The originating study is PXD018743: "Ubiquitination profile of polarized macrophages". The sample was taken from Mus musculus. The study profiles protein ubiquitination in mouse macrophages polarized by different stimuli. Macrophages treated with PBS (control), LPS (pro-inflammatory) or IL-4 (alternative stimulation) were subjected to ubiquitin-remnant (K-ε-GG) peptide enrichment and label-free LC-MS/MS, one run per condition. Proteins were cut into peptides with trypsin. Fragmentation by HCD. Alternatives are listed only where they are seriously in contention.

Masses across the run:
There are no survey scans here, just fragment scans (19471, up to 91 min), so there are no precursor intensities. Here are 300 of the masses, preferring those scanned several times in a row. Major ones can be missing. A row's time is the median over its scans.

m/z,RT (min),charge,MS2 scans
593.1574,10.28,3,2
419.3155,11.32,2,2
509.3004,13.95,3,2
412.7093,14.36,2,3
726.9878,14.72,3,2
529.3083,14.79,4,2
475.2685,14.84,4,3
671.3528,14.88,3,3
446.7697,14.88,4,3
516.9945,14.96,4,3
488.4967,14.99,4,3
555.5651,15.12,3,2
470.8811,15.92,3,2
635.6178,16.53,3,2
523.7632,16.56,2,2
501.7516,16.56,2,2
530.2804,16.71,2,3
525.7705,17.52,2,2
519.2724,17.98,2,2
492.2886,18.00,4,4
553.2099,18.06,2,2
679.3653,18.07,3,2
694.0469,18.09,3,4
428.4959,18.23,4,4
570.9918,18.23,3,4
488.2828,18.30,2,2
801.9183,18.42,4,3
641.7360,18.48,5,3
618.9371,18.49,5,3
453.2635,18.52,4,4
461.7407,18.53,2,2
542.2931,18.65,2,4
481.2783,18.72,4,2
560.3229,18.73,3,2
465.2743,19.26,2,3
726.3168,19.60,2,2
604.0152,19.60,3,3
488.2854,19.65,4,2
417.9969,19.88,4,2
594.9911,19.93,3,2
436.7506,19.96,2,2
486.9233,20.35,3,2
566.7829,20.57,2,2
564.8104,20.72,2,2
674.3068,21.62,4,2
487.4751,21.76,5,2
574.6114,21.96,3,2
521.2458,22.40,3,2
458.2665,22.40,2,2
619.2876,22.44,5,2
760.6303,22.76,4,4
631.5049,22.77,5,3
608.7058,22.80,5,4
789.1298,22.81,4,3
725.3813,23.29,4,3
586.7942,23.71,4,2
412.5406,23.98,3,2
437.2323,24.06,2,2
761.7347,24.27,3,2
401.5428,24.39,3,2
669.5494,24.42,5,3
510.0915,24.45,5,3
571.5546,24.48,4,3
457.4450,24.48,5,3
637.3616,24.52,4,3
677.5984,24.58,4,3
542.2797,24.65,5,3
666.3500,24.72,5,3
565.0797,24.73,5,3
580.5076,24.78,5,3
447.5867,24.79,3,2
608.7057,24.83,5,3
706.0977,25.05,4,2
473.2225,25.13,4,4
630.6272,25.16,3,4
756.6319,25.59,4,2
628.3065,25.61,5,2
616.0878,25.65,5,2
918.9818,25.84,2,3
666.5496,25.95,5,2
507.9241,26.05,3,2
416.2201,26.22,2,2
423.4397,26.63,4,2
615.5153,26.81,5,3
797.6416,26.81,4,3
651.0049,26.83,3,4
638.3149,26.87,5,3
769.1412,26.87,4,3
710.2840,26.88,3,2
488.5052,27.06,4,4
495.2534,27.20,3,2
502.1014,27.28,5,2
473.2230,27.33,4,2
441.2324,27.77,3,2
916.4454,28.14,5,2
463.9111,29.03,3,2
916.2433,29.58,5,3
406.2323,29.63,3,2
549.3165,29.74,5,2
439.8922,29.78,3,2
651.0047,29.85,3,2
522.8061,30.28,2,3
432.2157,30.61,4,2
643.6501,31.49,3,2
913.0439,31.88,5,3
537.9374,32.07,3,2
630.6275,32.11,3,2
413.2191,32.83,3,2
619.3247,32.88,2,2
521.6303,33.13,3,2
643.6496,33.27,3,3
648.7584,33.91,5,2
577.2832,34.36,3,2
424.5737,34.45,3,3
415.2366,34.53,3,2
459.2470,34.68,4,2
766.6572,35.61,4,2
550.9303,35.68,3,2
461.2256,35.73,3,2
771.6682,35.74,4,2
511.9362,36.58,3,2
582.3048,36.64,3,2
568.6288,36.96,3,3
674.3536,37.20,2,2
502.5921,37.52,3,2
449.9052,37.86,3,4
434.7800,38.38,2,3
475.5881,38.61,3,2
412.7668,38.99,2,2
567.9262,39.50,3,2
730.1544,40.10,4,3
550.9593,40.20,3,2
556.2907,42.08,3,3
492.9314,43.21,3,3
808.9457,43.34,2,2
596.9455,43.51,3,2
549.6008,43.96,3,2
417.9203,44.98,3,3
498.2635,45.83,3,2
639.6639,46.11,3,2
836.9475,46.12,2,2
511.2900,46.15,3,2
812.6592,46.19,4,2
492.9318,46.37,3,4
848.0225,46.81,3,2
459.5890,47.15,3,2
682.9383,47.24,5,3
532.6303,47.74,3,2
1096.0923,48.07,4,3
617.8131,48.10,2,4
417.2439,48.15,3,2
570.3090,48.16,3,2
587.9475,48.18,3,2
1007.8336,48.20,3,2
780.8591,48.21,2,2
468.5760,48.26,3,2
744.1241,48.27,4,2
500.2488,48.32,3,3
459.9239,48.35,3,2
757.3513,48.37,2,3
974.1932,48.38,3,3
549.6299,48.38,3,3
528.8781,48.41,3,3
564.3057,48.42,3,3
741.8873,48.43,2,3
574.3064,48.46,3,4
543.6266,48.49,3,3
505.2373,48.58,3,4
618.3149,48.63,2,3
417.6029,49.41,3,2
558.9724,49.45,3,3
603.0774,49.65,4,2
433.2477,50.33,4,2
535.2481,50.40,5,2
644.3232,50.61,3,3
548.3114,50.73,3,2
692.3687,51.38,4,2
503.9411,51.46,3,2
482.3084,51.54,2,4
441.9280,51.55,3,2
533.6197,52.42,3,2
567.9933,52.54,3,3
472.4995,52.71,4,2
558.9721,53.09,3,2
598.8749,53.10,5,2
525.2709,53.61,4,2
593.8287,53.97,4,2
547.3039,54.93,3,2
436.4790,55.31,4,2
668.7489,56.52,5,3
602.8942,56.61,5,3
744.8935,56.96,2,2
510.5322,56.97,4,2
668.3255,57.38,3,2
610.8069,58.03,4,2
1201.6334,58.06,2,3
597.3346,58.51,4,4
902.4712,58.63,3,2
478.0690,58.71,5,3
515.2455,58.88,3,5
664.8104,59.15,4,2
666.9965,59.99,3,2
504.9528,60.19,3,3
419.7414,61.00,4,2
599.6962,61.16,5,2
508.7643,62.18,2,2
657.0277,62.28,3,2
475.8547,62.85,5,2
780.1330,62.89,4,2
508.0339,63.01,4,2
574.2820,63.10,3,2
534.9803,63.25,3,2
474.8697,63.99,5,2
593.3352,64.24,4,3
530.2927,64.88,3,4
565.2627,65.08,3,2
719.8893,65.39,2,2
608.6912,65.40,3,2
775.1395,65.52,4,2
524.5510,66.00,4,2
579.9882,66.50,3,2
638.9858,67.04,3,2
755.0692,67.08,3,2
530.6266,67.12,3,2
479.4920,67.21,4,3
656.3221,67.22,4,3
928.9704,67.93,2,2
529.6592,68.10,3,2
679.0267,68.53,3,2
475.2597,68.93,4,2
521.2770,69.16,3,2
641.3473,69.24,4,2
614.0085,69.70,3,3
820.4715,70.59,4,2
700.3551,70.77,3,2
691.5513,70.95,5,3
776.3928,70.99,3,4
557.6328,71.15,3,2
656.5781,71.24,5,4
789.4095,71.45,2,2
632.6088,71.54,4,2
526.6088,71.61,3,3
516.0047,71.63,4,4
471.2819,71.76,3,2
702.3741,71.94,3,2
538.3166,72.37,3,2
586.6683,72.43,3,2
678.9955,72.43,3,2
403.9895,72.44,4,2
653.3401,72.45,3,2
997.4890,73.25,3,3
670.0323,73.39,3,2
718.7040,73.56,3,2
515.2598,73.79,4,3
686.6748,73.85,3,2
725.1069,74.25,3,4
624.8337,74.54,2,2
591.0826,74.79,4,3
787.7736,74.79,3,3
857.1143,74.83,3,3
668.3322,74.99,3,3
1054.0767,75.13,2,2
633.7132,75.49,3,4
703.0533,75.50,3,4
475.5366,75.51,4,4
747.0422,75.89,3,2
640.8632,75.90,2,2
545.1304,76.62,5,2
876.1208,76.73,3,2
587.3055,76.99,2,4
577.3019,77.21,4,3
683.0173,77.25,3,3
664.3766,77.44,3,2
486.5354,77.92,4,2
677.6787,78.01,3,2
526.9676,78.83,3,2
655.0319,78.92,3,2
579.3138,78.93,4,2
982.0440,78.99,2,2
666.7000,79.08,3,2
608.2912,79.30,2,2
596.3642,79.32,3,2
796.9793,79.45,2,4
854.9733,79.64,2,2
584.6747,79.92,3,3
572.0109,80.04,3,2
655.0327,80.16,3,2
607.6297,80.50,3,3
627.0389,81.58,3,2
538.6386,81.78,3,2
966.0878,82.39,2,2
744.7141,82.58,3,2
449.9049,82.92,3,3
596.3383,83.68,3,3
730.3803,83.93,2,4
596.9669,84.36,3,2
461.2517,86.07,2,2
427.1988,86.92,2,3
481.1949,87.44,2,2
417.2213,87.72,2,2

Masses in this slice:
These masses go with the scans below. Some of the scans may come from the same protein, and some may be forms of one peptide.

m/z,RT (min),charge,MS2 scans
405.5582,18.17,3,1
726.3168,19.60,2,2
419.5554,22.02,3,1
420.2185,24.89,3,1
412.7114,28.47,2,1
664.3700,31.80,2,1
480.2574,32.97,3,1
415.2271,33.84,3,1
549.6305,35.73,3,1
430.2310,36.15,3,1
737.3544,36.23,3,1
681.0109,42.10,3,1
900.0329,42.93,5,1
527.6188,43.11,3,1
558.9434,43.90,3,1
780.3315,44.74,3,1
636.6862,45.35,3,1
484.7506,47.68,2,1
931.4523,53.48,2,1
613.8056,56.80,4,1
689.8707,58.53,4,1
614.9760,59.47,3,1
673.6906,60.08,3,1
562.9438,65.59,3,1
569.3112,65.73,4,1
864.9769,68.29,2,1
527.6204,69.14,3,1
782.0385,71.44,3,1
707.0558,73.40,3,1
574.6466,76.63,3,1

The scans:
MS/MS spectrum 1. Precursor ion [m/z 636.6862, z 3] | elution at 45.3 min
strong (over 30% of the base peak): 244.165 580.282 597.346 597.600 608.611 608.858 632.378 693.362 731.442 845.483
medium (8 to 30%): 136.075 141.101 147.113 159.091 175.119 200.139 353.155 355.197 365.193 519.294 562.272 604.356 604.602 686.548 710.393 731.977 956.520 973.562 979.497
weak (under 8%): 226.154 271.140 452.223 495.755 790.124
Rank 1: NLHSQIK(+114.04)QNVLFQPK (prob. 99%)
Interpreted peaks:
  147.113 y1
  200.139 a2
  226.154 y2-18
  244.165 y2
  353.155 internal HSQ
  355.197 y3-17
  365.193 b3
  452.223 b4
  519.294 y4
  562.272 b5-18
  580.282 b5
  632.378 y5
  693.362 b6
  731.442 y6
  845.483 y7
  956.520 y8-17
  973.562 y8

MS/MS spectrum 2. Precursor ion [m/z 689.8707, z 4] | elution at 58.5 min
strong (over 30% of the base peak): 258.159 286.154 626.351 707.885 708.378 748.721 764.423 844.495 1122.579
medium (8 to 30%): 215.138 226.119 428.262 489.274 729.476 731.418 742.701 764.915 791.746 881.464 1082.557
Rank 1: VWVKPGAEQSFLYGNHVLK(+114.04)SGLGR (prob. 90%)
Interpreted peaks:
  226.119 internal PGA
  258.159 a2
  286.154 b2
  489.274 y5
  626.351 y11^2
  707.885 y12^2
  731.418 y6
  748.721 y20^3
  764.423 y13^2
  844.495 y7
  881.464 y15^2
  1082.557 b10
  1122.579 y20^2

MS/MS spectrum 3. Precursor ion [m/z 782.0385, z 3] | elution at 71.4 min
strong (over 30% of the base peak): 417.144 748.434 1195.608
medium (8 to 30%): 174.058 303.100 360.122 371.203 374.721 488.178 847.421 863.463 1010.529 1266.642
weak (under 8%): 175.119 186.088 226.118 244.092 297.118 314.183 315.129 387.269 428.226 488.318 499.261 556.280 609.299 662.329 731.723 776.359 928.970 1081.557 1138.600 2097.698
Rank 1: (+42.01)-MEGGAYGAGK(+114.04)AGGAFDPYTLVR (prob. 99%)
Interpreted peaks:
  174.058 b1
  175.119 y1
  186.088 internal GGA
  244.092 internal EGG
  303.100 b2
  314.183 internal K(+114.04)A
  315.129 internal EGGA
  360.122 b3
  371.203 internal AGK(+114.04)
  374.721 y6^2
  387.269 y3
  417.144 b4
  428.226 internal GAGK(+114.04)
  488.178 b5
  488.318 y4
  662.329 y19^3
  748.434 y6
  776.359 p-17^3
  863.463 y7
  928.970 y17^2
  1010.529 y8
  1081.557 y9
  1138.600 y10
  1195.608 y11
  1266.642 y12

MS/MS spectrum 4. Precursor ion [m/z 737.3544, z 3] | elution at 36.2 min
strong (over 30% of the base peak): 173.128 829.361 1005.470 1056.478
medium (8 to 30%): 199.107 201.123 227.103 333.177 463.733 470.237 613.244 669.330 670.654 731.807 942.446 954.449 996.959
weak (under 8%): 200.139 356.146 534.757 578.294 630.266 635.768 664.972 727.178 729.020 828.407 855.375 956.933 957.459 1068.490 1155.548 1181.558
Rank 1: SIPEEEQK(+114.04)VNIC(+57.02)AQHGEK (prob. 99%)
Interpreted peaks:
  173.128 a2
  199.107 internal PE-28
  201.123 b2
  227.103 internal PE
  333.177 y3
  356.146 internal PEE
  470.237 y4
  613.244 internal PEEEQ
  669.330 y6
  670.654 y16^3
  829.361 y7
  942.446 y8
  996.959 y16-17^2
  1005.470 y16^2
  1056.478 y9
  1155.548 y10

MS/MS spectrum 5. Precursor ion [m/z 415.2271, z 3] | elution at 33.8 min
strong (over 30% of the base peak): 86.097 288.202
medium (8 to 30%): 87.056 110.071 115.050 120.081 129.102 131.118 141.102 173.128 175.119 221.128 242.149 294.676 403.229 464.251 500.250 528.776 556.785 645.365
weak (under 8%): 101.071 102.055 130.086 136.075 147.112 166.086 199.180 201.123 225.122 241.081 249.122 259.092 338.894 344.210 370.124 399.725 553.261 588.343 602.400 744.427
Rank 1: LQEEVK(+114.04)DLR (prob. 99%)
Interpreted peaks:
  86.097 immonium L/I
  101.071 immonium Q
  102.055 immonium E
  175.119 y1
  225.122 b2-17
  241.081 internal EE-18
  242.149 b2
  259.092 internal EE
  288.202 y2
  403.229 y3
  556.785 y8-18^2
  645.365 y4
  744.427 y5

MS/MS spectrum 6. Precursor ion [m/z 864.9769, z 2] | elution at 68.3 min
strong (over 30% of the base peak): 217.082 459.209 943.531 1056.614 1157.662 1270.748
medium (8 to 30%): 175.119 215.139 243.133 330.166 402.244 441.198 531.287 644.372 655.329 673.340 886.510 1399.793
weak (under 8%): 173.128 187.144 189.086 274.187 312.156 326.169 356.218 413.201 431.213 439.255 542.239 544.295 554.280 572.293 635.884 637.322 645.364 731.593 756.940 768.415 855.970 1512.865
Rank 1: SELELTLGK(+114.04)LEQVR (prob. 99%)
Interpreted peaks:
  175.119 y1
  187.144 internal LT-28
  189.086 a2
  215.139 internal LT
  217.082 b2
  243.133 internal EL
  274.187 y2
  312.156 b3-18
  330.166 b3
  356.218 internal LEL
  402.244 y3
  431.213 a4
  441.198 b4-18
  459.209 b4
  531.287 y4
  544.295 a5
  554.280 b5-18
  572.293 b5
  644.372 y5
  655.329 b6-18
  673.340 b6
  756.940 y12^2
  768.415 b7-18
  855.970 p-18^2
  886.510 y6
  943.531 y7
  1056.614 y8
  1157.662 y9
  1270.748 y10
  1399.793 y11
  1512.865 y12

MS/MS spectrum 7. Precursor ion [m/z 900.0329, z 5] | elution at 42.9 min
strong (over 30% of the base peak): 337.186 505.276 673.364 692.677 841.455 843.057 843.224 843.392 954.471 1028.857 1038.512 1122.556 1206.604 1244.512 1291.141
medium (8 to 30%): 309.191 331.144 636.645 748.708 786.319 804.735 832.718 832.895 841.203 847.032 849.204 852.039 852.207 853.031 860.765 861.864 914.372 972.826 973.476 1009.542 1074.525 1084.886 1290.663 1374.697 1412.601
Rank 1: unidentified

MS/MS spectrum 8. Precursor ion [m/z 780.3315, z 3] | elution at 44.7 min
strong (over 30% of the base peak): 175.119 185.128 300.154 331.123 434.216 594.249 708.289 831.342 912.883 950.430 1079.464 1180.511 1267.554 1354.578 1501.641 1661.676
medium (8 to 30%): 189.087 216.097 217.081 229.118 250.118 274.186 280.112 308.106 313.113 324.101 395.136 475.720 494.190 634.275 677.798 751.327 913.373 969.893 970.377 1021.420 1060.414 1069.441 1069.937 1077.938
Rank 1: ALDTNYC(+57.02)FSSTEK(+114.04)NC(+57.02)C(+57.02)VR (prob. 99%)
Interpreted peaks:
  175.119 y1
  185.128 b2
  189.087 internal ST
  216.097 internal TN
  217.081 internal DT
  229.118 internal LD
  274.186 y2
  280.112 internal C(+57.02)F-28
  300.154 b3
  308.106 internal C(+57.02)F
  313.113 internal DTN-18
  324.101 internal YC(+57.02)
  331.123 internal DTN
  395.136 internal C(+57.02)FS
  434.216 y3
  475.720 y6^2
  494.190 internal DTNY
  594.249 y4
  634.275 y9^2
  677.798 y10^2
  708.289 y5
  751.327 y11^2
  831.342 y12^2
  912.883 y13^2
  950.430 y6
  969.893 y14^2
  1077.938 y16^2
  1079.464 y7
  1180.511 y8
  1267.554 y9
  1354.578 y10
  1501.641 y11
  1661.676 y12

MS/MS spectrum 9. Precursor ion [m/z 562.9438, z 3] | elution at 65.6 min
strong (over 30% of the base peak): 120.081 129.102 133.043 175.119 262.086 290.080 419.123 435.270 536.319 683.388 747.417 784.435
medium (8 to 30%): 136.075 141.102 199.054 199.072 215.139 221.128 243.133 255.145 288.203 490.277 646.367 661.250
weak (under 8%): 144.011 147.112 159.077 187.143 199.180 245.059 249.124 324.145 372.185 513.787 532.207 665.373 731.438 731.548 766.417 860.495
Rank 1: C(+57.02)EELEK(+114.04)TFTFLR (prob. 99%)
Interpreted peaks:
  120.081 immonium F
  133.043 a1
  175.119 y1
  215.139 internal EL-28
  221.128 internal TF-28
  243.133 internal EL
  249.124 internal TF
  262.086 a2
  288.203 y2
  290.080 b2
  372.185 internal EK(+114.04)
  419.123 b3
  435.270 y3
  513.787 y7^2
  532.207 b4
  536.319 y4
  661.250 b5
  665.373 y5-18
  683.388 y5
  766.417 y6-18
  784.435 y6

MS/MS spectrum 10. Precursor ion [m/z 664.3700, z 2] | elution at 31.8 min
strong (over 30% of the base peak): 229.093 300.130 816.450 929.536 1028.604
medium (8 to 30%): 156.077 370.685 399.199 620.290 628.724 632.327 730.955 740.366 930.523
Rank 1: NNAVIAINK(+114.04)EK (prob. 90%); NNAVIAINKEK(+114.04) (prob. 10%)
These differ only in where the modification sits.
Interpreted peaks under the best match:
  229.093 b2
  300.130 b3
  399.199 b4
  632.327 y4
  816.450 y6
  929.536 y7
  1028.604 y8

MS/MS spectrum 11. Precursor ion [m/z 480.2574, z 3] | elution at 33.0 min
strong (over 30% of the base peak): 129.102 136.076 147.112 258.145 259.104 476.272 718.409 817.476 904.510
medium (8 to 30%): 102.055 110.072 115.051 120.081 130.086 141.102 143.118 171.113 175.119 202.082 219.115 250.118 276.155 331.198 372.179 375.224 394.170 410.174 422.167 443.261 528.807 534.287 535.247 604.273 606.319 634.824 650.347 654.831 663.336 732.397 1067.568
Rank 1: IGSNYSVK(+114.04)TVEK (prob. 99%)
Interpreted peaks:
  102.055 immonium E
  129.102 y1-18
  130.086 y1-17
  136.076 immonium Y
  143.118 a2
  147.112 y1
  171.113 b2
  202.082 internal SN
  258.145 b3
  259.104 internal GSN
  276.155 y2
  375.224 y3
  422.167 internal GSNY
  443.261 internal VK(+114.04)T
  476.272 y4
  534.287 y8^2
  535.247 b5
  604.273 b6-18
  634.824 y10^2
  654.831 y11-17^2
  663.336 y11^2
  718.409 y5
  817.476 y6
  904.510 y7
  1067.568 y8

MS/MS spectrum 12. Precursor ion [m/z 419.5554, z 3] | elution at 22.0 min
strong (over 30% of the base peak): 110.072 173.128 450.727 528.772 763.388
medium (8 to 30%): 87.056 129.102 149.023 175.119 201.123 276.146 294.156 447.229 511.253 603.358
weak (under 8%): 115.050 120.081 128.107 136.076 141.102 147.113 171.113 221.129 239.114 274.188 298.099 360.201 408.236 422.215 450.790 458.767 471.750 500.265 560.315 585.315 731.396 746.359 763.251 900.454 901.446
Rank 1: SLGVHC(+57.02)SK(+114.04)VR (prob. 99%)
Interpreted peaks:
  110.072 immonium H
  171.113 internal LG
  173.128 a2
  175.119 y1
  201.123 b2
  274.188 y2
  294.156 internal GVH
  298.099 internal HC(+57.02)
  450.727 y6^2
  500.265 y7^2
  528.772 y8^2
  585.315 y9^2
  603.358 y4
  746.359 y5-17
  763.388 y5
  900.454 y6

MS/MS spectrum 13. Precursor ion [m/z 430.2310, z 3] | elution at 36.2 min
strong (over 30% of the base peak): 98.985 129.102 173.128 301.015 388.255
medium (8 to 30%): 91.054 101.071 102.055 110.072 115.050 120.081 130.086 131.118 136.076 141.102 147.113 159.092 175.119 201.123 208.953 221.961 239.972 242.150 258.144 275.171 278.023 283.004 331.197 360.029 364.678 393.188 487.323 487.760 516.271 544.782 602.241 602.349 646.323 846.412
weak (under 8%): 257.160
Rank 1: SLK(+114.04)DEDVLQK (prob. 99%)
Interpreted peaks:
  101.071 immonium Q
  102.055 immonium E
  129.102 y1-18
  130.086 y1-17
  147.113 y1
  173.128 a2
  201.123 b2
  257.160 y2-18
  258.144 y2-17
  275.171 y2
  388.255 y3
  487.323 y4
  544.782 y8^2
  602.241 internal K(+114.04)DED
  602.349 y5
  846.412 y7

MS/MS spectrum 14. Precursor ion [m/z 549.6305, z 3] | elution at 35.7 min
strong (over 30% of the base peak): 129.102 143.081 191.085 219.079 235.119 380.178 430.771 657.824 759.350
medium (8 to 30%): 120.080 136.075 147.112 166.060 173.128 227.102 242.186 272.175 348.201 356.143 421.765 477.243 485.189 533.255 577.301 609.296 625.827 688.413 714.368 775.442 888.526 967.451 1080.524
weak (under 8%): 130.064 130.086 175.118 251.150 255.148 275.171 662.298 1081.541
Rank 1: LKGFK(+114.04)SIPEEEQK (prob. 98%)
Interpreted peaks:
  120.080 immonium F
  129.102 y1-18
  130.086 y1-17
  147.112 y1
  242.186 b2
  275.171 y2
  356.143 internal PEE
  380.178 y6^2
  477.243 internal FK(+114.04)S
  485.189 internal PEEE
  533.255 y4
  662.298 y5
  688.413 b5
  759.350 y6
  775.442 b6
  888.526 b7

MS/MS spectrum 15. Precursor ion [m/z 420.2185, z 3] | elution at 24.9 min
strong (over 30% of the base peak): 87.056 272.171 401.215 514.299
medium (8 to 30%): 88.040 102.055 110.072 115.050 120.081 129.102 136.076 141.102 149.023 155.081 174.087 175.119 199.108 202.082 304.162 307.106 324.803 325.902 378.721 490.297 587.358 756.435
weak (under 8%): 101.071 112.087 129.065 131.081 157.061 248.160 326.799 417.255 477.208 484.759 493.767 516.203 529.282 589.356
Rank 1: NSATEK(+114.04)IEPR (prob. 99%)
Interpreted peaks:
  87.056 a1
  102.055 immonium E
  112.087 immonium R-17
  174.087 a2
  175.119 y1
  202.082 b2
  272.171 y2
  378.721 y5^2
  401.215 y3
  484.759 y7-18^2
  493.767 y7^2
  514.299 y4
  529.282 y8^2
  756.435 y5

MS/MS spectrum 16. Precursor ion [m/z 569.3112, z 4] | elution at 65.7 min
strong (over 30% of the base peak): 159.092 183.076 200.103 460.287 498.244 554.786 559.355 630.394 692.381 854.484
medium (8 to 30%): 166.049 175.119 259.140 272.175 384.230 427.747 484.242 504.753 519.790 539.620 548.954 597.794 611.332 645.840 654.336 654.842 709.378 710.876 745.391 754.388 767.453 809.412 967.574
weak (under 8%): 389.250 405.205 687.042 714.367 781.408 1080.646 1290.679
Rank 1: unknown

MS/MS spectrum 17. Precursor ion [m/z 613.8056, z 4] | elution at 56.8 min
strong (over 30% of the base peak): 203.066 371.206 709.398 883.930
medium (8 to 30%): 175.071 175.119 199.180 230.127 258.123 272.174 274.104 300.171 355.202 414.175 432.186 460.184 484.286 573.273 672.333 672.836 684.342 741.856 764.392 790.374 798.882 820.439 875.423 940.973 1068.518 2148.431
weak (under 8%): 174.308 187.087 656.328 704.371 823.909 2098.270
Rank 1: SDAWLLGLNDGK(+114.04)C(+57.02)AQPQLHSK (prob. 99%)
Interpreted peaks:
  175.071 a2
  203.066 b2
  230.127 internal AW-28
  258.123 internal AW
  272.174 internal WL-28
  274.104 b3
  300.171 internal WL
  355.202 y6^2
  371.206 y3
  432.186 a4
  460.184 b4
  484.286 y4
  573.273 b5
  684.342 y11^2
  709.398 y6
  741.856 y12^2
  790.374 y13-17^2
  798.882 y13^2
  820.439 y7-17
  875.423 y15-17^2
  883.930 y15^2
  1068.518 y9

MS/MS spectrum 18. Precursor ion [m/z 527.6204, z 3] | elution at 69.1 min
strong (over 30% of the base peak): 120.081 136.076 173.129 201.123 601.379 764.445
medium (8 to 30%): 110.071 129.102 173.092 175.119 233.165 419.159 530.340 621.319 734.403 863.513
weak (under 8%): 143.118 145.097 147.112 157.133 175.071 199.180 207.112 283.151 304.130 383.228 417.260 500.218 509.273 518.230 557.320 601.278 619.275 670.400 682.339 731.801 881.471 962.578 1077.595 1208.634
Rank 1: TVTAMDVVYALK(+114.04)R (prob. 99%)
Interpreted peaks:
  136.076 immonium Y
  145.097 internal TA-28
  173.092 internal TA
  173.129 a2
  175.119 y1
  201.123 b2
  304.130 internal TAM
  417.260 y2
  419.159 internal TAMD
  530.340 y3
  601.379 y4
  619.275 b6
  764.445 y5
  863.513 y6
  962.578 y7
  1077.595 y8
  1208.634 y9

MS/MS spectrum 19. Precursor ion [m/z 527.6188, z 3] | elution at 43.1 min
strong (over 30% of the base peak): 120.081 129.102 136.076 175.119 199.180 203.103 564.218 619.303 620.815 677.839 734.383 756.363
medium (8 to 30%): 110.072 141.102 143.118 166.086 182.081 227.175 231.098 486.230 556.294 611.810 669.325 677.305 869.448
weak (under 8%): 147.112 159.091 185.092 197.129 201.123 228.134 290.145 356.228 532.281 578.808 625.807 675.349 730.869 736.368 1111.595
Rank 1: LLNEK(+114.04)IHSLEDR (prob. 99%)
Interpreted peaks:
  110.072 immonium H
  175.119 y1
  199.180 a2
  201.123 internal SL
  227.175 b2
  228.134 internal LN
  290.145 y2
  356.228 internal K(+114.04)I
  486.230 internal NEK(+114.04)
  556.294 y8^2
  611.810 y9-18^2
  619.303 y5
  620.815 y9^2
  669.325 y10-17^2
  677.839 y10^2
  734.383 y11^2
  756.363 y6
  869.448 y7
  1111.595 y8

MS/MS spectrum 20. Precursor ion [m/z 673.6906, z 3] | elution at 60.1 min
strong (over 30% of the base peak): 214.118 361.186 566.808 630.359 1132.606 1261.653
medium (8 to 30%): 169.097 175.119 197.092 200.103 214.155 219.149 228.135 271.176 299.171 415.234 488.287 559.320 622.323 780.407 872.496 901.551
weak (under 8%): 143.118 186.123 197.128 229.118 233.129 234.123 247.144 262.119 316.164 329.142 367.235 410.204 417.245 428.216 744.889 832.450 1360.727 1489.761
Rank 1: VNFVAGAVEPYK(+114.04)AAALER (prob. 99%)
Interpreted peaks:
  175.119 y1
  186.123 a2
  197.092 b2-17
  200.103 internal AGA
  214.118 b2
  219.149 internal FV-28
  228.135 internal VAG
  229.118 internal VE
  234.123 internal NF-28
  247.144 internal FV
  262.119 internal NF
  299.171 internal VAGA
  361.186 b3
  417.245 y3
  488.287 y4
  559.320 y5
  566.808 y9^2
  622.323 y10-18^2
  630.359 y6
  744.889 y13^2
  780.407 y14^2
  872.496 y7
  1132.606 y9
  1261.653 y10
  1360.727 y11

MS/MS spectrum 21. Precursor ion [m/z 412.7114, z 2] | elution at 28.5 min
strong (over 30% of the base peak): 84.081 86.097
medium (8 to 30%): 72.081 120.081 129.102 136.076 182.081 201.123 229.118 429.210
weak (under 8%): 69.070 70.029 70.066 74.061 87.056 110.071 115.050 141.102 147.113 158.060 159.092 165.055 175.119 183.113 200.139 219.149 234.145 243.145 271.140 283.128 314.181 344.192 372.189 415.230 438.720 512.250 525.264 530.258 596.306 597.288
Rank 1: unassigned

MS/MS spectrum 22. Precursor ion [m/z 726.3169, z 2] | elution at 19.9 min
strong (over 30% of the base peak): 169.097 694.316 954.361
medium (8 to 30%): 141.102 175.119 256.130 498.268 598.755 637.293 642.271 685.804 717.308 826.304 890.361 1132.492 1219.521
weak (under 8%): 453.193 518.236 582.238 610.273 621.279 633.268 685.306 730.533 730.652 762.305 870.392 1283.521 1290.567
Rank 1: no peptide assigned

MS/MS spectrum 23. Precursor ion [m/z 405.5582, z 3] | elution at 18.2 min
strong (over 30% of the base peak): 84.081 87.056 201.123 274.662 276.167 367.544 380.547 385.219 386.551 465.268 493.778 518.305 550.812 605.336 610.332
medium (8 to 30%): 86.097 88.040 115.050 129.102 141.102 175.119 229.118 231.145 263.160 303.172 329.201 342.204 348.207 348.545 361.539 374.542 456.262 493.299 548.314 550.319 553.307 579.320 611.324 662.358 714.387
Rank 1: DLRPAGSK(+114.04)TR (prob. 99%)
Interpreted peaks:
  86.097 immonium L/I
  88.040 a1
  175.119 y1
  201.123 a2
  229.118 b2
  276.167 y2
  303.172 y4^2
  385.219 b3
  493.778 y8^2
  518.305 y3
  550.319 y9^2
  553.307 b5
  605.336 y4
  610.332 b6
  662.358 y5

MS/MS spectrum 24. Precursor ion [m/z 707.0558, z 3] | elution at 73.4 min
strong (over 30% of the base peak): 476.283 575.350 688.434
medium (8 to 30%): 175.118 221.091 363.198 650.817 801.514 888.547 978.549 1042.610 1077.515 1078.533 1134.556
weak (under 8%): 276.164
Rank 1: YGASLLHTYAGPSLLVLSTR (prob. 99%)
Interpreted peaks:
  175.118 y1
  221.091 b2
  276.164 y2
  363.198 y3
  476.283 y4
  575.350 y5
  650.817 b13-18^2
  688.434 y6
  801.514 y7
  888.547 y8
  978.549 y19^2
  1042.610 y10
  1134.556 b11

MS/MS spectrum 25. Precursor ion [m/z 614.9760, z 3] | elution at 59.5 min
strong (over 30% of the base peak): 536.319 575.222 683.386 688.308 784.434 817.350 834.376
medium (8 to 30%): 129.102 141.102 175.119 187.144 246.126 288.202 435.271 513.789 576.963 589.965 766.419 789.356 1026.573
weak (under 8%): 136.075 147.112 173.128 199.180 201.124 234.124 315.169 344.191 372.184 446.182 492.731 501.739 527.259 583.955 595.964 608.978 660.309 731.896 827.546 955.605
Compared with scan 9, this peptide measures about 156.10 Da heavier. Shared peaks include scan 9's y1, y2, y3, y4, y5, y6 and y7^2. Shifted by that mass: that scan's b2 to 446.182 (b3 here), b3 to 575.222 (b4 here), b4 to 688.308 (b5 here), b5 to 817.350 (b6 here).
Rank 1: RC(+57.02)EELEK(+114.04)TFTFLR (prob. 99%)
Interpreted peaks:
  175.119 y1
  288.202 y2
  344.191 internal K(+114.04)T
  372.184 internal EK(+114.04)
  435.271 y3
  446.182 b3
  513.789 y7^2
  536.319 y4
  575.222 b4
  608.978 p-18^3
  660.309 a5
  683.386 y5
  688.308 b5
  766.419 y6-18
  784.434 y6
  789.356 a6
  817.350 b6
  1026.573 y7

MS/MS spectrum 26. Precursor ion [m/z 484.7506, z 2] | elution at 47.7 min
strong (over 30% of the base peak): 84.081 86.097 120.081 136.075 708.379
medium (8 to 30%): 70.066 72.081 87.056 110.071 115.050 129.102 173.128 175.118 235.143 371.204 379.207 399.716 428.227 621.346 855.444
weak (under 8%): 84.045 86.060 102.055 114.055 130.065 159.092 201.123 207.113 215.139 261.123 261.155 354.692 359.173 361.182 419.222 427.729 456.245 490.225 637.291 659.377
Rank 1: (+42.01)-AFSK(+114.04)GFR (prob. 99%)
Interpreted peaks:
  86.060 a1
  114.055 b1
  120.081 immonium F
  175.118 y1
  261.123 b2
  354.692 y5^2
  379.207 y3
  419.222 y6-18^2
  428.227 y6^2
  621.346 y4
  708.379 y5
  855.444 y6

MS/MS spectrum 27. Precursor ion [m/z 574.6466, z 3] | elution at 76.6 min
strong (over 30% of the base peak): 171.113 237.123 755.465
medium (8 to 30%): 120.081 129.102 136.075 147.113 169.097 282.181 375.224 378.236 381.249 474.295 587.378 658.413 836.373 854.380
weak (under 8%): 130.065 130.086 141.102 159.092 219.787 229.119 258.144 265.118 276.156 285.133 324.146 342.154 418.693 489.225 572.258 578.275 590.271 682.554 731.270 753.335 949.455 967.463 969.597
Rank 1: TYGFHFTIPALVVEK (prob. 99%)
Interpreted peaks:
  120.081 immonium F
  129.102 y1-18
  130.086 y1-17
  136.075 immonium Y
  141.102 internal PA-28
  147.113 y1
  169.097 internal PA
  229.119 internal VE
  237.123 a2
  258.144 y2-18
  265.118 b2
  276.156 y2
  282.181 internal IPA
  285.133 internal FH
  342.154 internal GFH
  375.224 y3
  378.236 y7^2
  381.249 internal PALV
  418.693 b7-18^2
  474.295 y4
  489.225 internal GFHF
  587.378 y5
  658.413 y6
  753.335 b6
  755.465 y7
  836.373 b7-18
  854.380 b7
  949.455 b8-18
  967.463 b8
  969.597 y9

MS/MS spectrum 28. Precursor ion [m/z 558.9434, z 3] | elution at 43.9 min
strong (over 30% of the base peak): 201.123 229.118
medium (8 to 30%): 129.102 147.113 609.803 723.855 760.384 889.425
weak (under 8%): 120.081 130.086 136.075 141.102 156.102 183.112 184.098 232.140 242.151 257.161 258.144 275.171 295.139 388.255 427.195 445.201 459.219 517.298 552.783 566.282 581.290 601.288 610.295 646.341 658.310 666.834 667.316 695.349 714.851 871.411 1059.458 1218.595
Rank 1: DLLDSK(+114.04)ENEELQK (prob. 99%)
Interpreted peaks:
  129.102 y1-18
  130.086 y1-17
  147.113 y1
  201.123 a2
  229.118 b2
  242.151 internal LQ
  257.161 y2-18
  258.144 y2-17
  275.171 y2
  388.255 y3
  427.195 internal DSK(+114.04)-18
  445.201 internal DSK(+114.04)
  459.219 internal SK(+114.04)E
  517.298 y4
  566.282 y8^2
  601.288 y9-17^2
  609.803 y9^2
  646.341 y5
  658.310 y10-18^2
  667.316 y10^2
  714.851 y11-18^2
  723.855 y11^2
  760.384 y6
  871.411 y7-18
  889.425 y7
  1218.595 y9

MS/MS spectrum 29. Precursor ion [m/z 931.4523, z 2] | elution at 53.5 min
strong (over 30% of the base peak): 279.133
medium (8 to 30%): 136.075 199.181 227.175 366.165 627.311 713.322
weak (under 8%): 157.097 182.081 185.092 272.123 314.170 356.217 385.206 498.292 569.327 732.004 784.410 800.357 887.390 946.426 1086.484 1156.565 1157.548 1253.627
Rank 1: LLEAAAQSSK(+114.04)GYYSPY (prob. 99%)
Interpreted peaks:
  136.075 immonium Y
  157.097 internal SP-28
  182.081 y1
  185.092 internal SP
  199.181 a2
  227.175 b2
  272.123 internal EAA
  279.133 y2
  314.170 internal LEA
  356.217 b3
  366.165 y3
  385.206 internal LEAA
  498.292 b5
  569.327 b6

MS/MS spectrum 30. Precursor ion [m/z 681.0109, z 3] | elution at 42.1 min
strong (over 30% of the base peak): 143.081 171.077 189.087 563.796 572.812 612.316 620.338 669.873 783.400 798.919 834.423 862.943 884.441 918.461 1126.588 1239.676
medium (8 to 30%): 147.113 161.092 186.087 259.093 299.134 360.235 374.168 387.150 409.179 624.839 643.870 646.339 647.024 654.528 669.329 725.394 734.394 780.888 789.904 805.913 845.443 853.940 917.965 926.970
Rank 1: STQGAEEVLK(+114.04)THEEQLK (prob. 99%)
Interpreted peaks:
  147.113 y1
  161.092 a2
  171.077 b2-18
  186.087 internal QG
  189.087 b2
  259.093 internal EE
  299.134 b3-18
  374.168 b4
  387.150 internal EEQ
  563.796 y8^2
  620.338 y9^2
  646.339 y5
  669.873 y10^2
  725.394 y11-18^2
  734.394 y11^2
  783.400 y6
  789.904 y12-18^2
  798.919 y12^2
  853.940 y14-18^2
  862.943 y14^2
  884.441 y7
  917.965 y15-18^2
  918.461 y15-17^2
  926.970 y15^2
  1126.588 y8
  1239.676 y9

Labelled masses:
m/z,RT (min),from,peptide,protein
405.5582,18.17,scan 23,DLRPAGSK(+114.04)TR,Tecr
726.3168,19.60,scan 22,unlabelled,-
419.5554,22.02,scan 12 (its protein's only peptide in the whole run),SLGVHC(+57.02)SK(+114.04)VR,Acap3 (rests on one peptide)
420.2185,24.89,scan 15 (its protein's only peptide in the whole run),NSATEK(+114.04)IEPR,Cog4 (rests on one peptide)
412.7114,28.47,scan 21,unlabelled,-
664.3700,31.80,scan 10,NNAVIAINK(+114.04)EK (site uncertain),Trim30a
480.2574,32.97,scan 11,IGSNYSVK(+114.04)TVEK,Sqor
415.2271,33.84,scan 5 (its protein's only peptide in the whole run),LQEEVK(+114.04)DLR,Papola (or a close relative) (rests on one peptide)
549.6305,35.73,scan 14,LKGFK(+114.04)SIPEEEQK,Trim30a
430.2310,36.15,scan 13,SLK(+114.04)DEDVLQK,Tecr
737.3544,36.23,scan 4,SIPEEEQK(+114.04)VNIC(+57.02)AQHGEK,Trim30a
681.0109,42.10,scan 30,STQGAEEVLK(+114.04)THEEQLK,Plec
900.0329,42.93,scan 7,unlabelled,-
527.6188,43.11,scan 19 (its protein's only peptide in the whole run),LLNEK(+114.04)IHSLEDR,Emilin2 (rests on one peptide)
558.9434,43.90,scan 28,DLLDSK(+114.04)ENEELQK,Trim30a
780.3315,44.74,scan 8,ALDTNYC(+57.02)FSSTEK(+114.04)NC(+57.02)C(+57.02)VR,Tgfb1
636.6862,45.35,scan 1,NLHSQIK(+114.04)QNVLFQPK,Trim30a
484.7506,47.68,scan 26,(+42.01)-AFSK(+114.04)GFR,Synj1
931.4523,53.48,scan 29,LLEAAAQSSK(+114.04)GYYSPY,Plec
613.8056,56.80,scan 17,SDAWLLGLNDGK(+114.04)C(+57.02)AQPQLHSK,Trim30a
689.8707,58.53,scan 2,VWVKPGAEQSFLYGNHVLK(+114.04)SGLGR,Nip7
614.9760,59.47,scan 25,RC(+57.02)EELEK(+114.04)TFTFLR,Tcirg1
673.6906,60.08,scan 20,VNFVAGAVEPYK(+114.04)AAALER,Tcirg1
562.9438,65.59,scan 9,C(+57.02)EELEK(+114.04)TFTFLR,Tcirg1
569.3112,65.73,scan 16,unlabelled,-
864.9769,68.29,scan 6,SELELTLGK(+114.04)LEQVR,Plec
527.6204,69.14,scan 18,TVTAMDVVYALK(+114.04)R,H4c1
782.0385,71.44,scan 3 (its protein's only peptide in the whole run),(+42.01)-MEGGAYGAGK(+114.04)AGGAFDPYTLVR,Syngr1 (rests on one peptide)
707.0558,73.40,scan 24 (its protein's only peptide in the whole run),YGASLLHTYAGPSLLVLSTR,Myo18a (rests on one peptide)
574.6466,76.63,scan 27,TYGFHFTIPALVVEK,Dync1li2

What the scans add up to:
- Scans 1, 4, 10, 14, 17 and 28: 6 peptides of Tripartite motif-containing protein 30A (Trim30a, P15533). These scans cover residues 80-102, 191-203, 308-318, 359-379 and 387-401 of its 496 residues.
- Scans 6, 29 and 30: 3 peptides of Plectin (Plec, Q9QXS1). These scans cover residues 1210-1223, 1242-1258 and 4607-4622 of its 4691 residues.
- Scans 9, 20 and 25: 3 peptides of V-type proton ATPase subunit a (Tcirg1, Q91W06). These scans cover residues 57-69 and 168-185 of its 834 residues.
- Scans 13 and 23: 2 peptides of Very-long-chain enoyl-CoA reductase (Tecr, Q9CY27). These scans cover residues 58-67 and 217-226 of its 308 residues.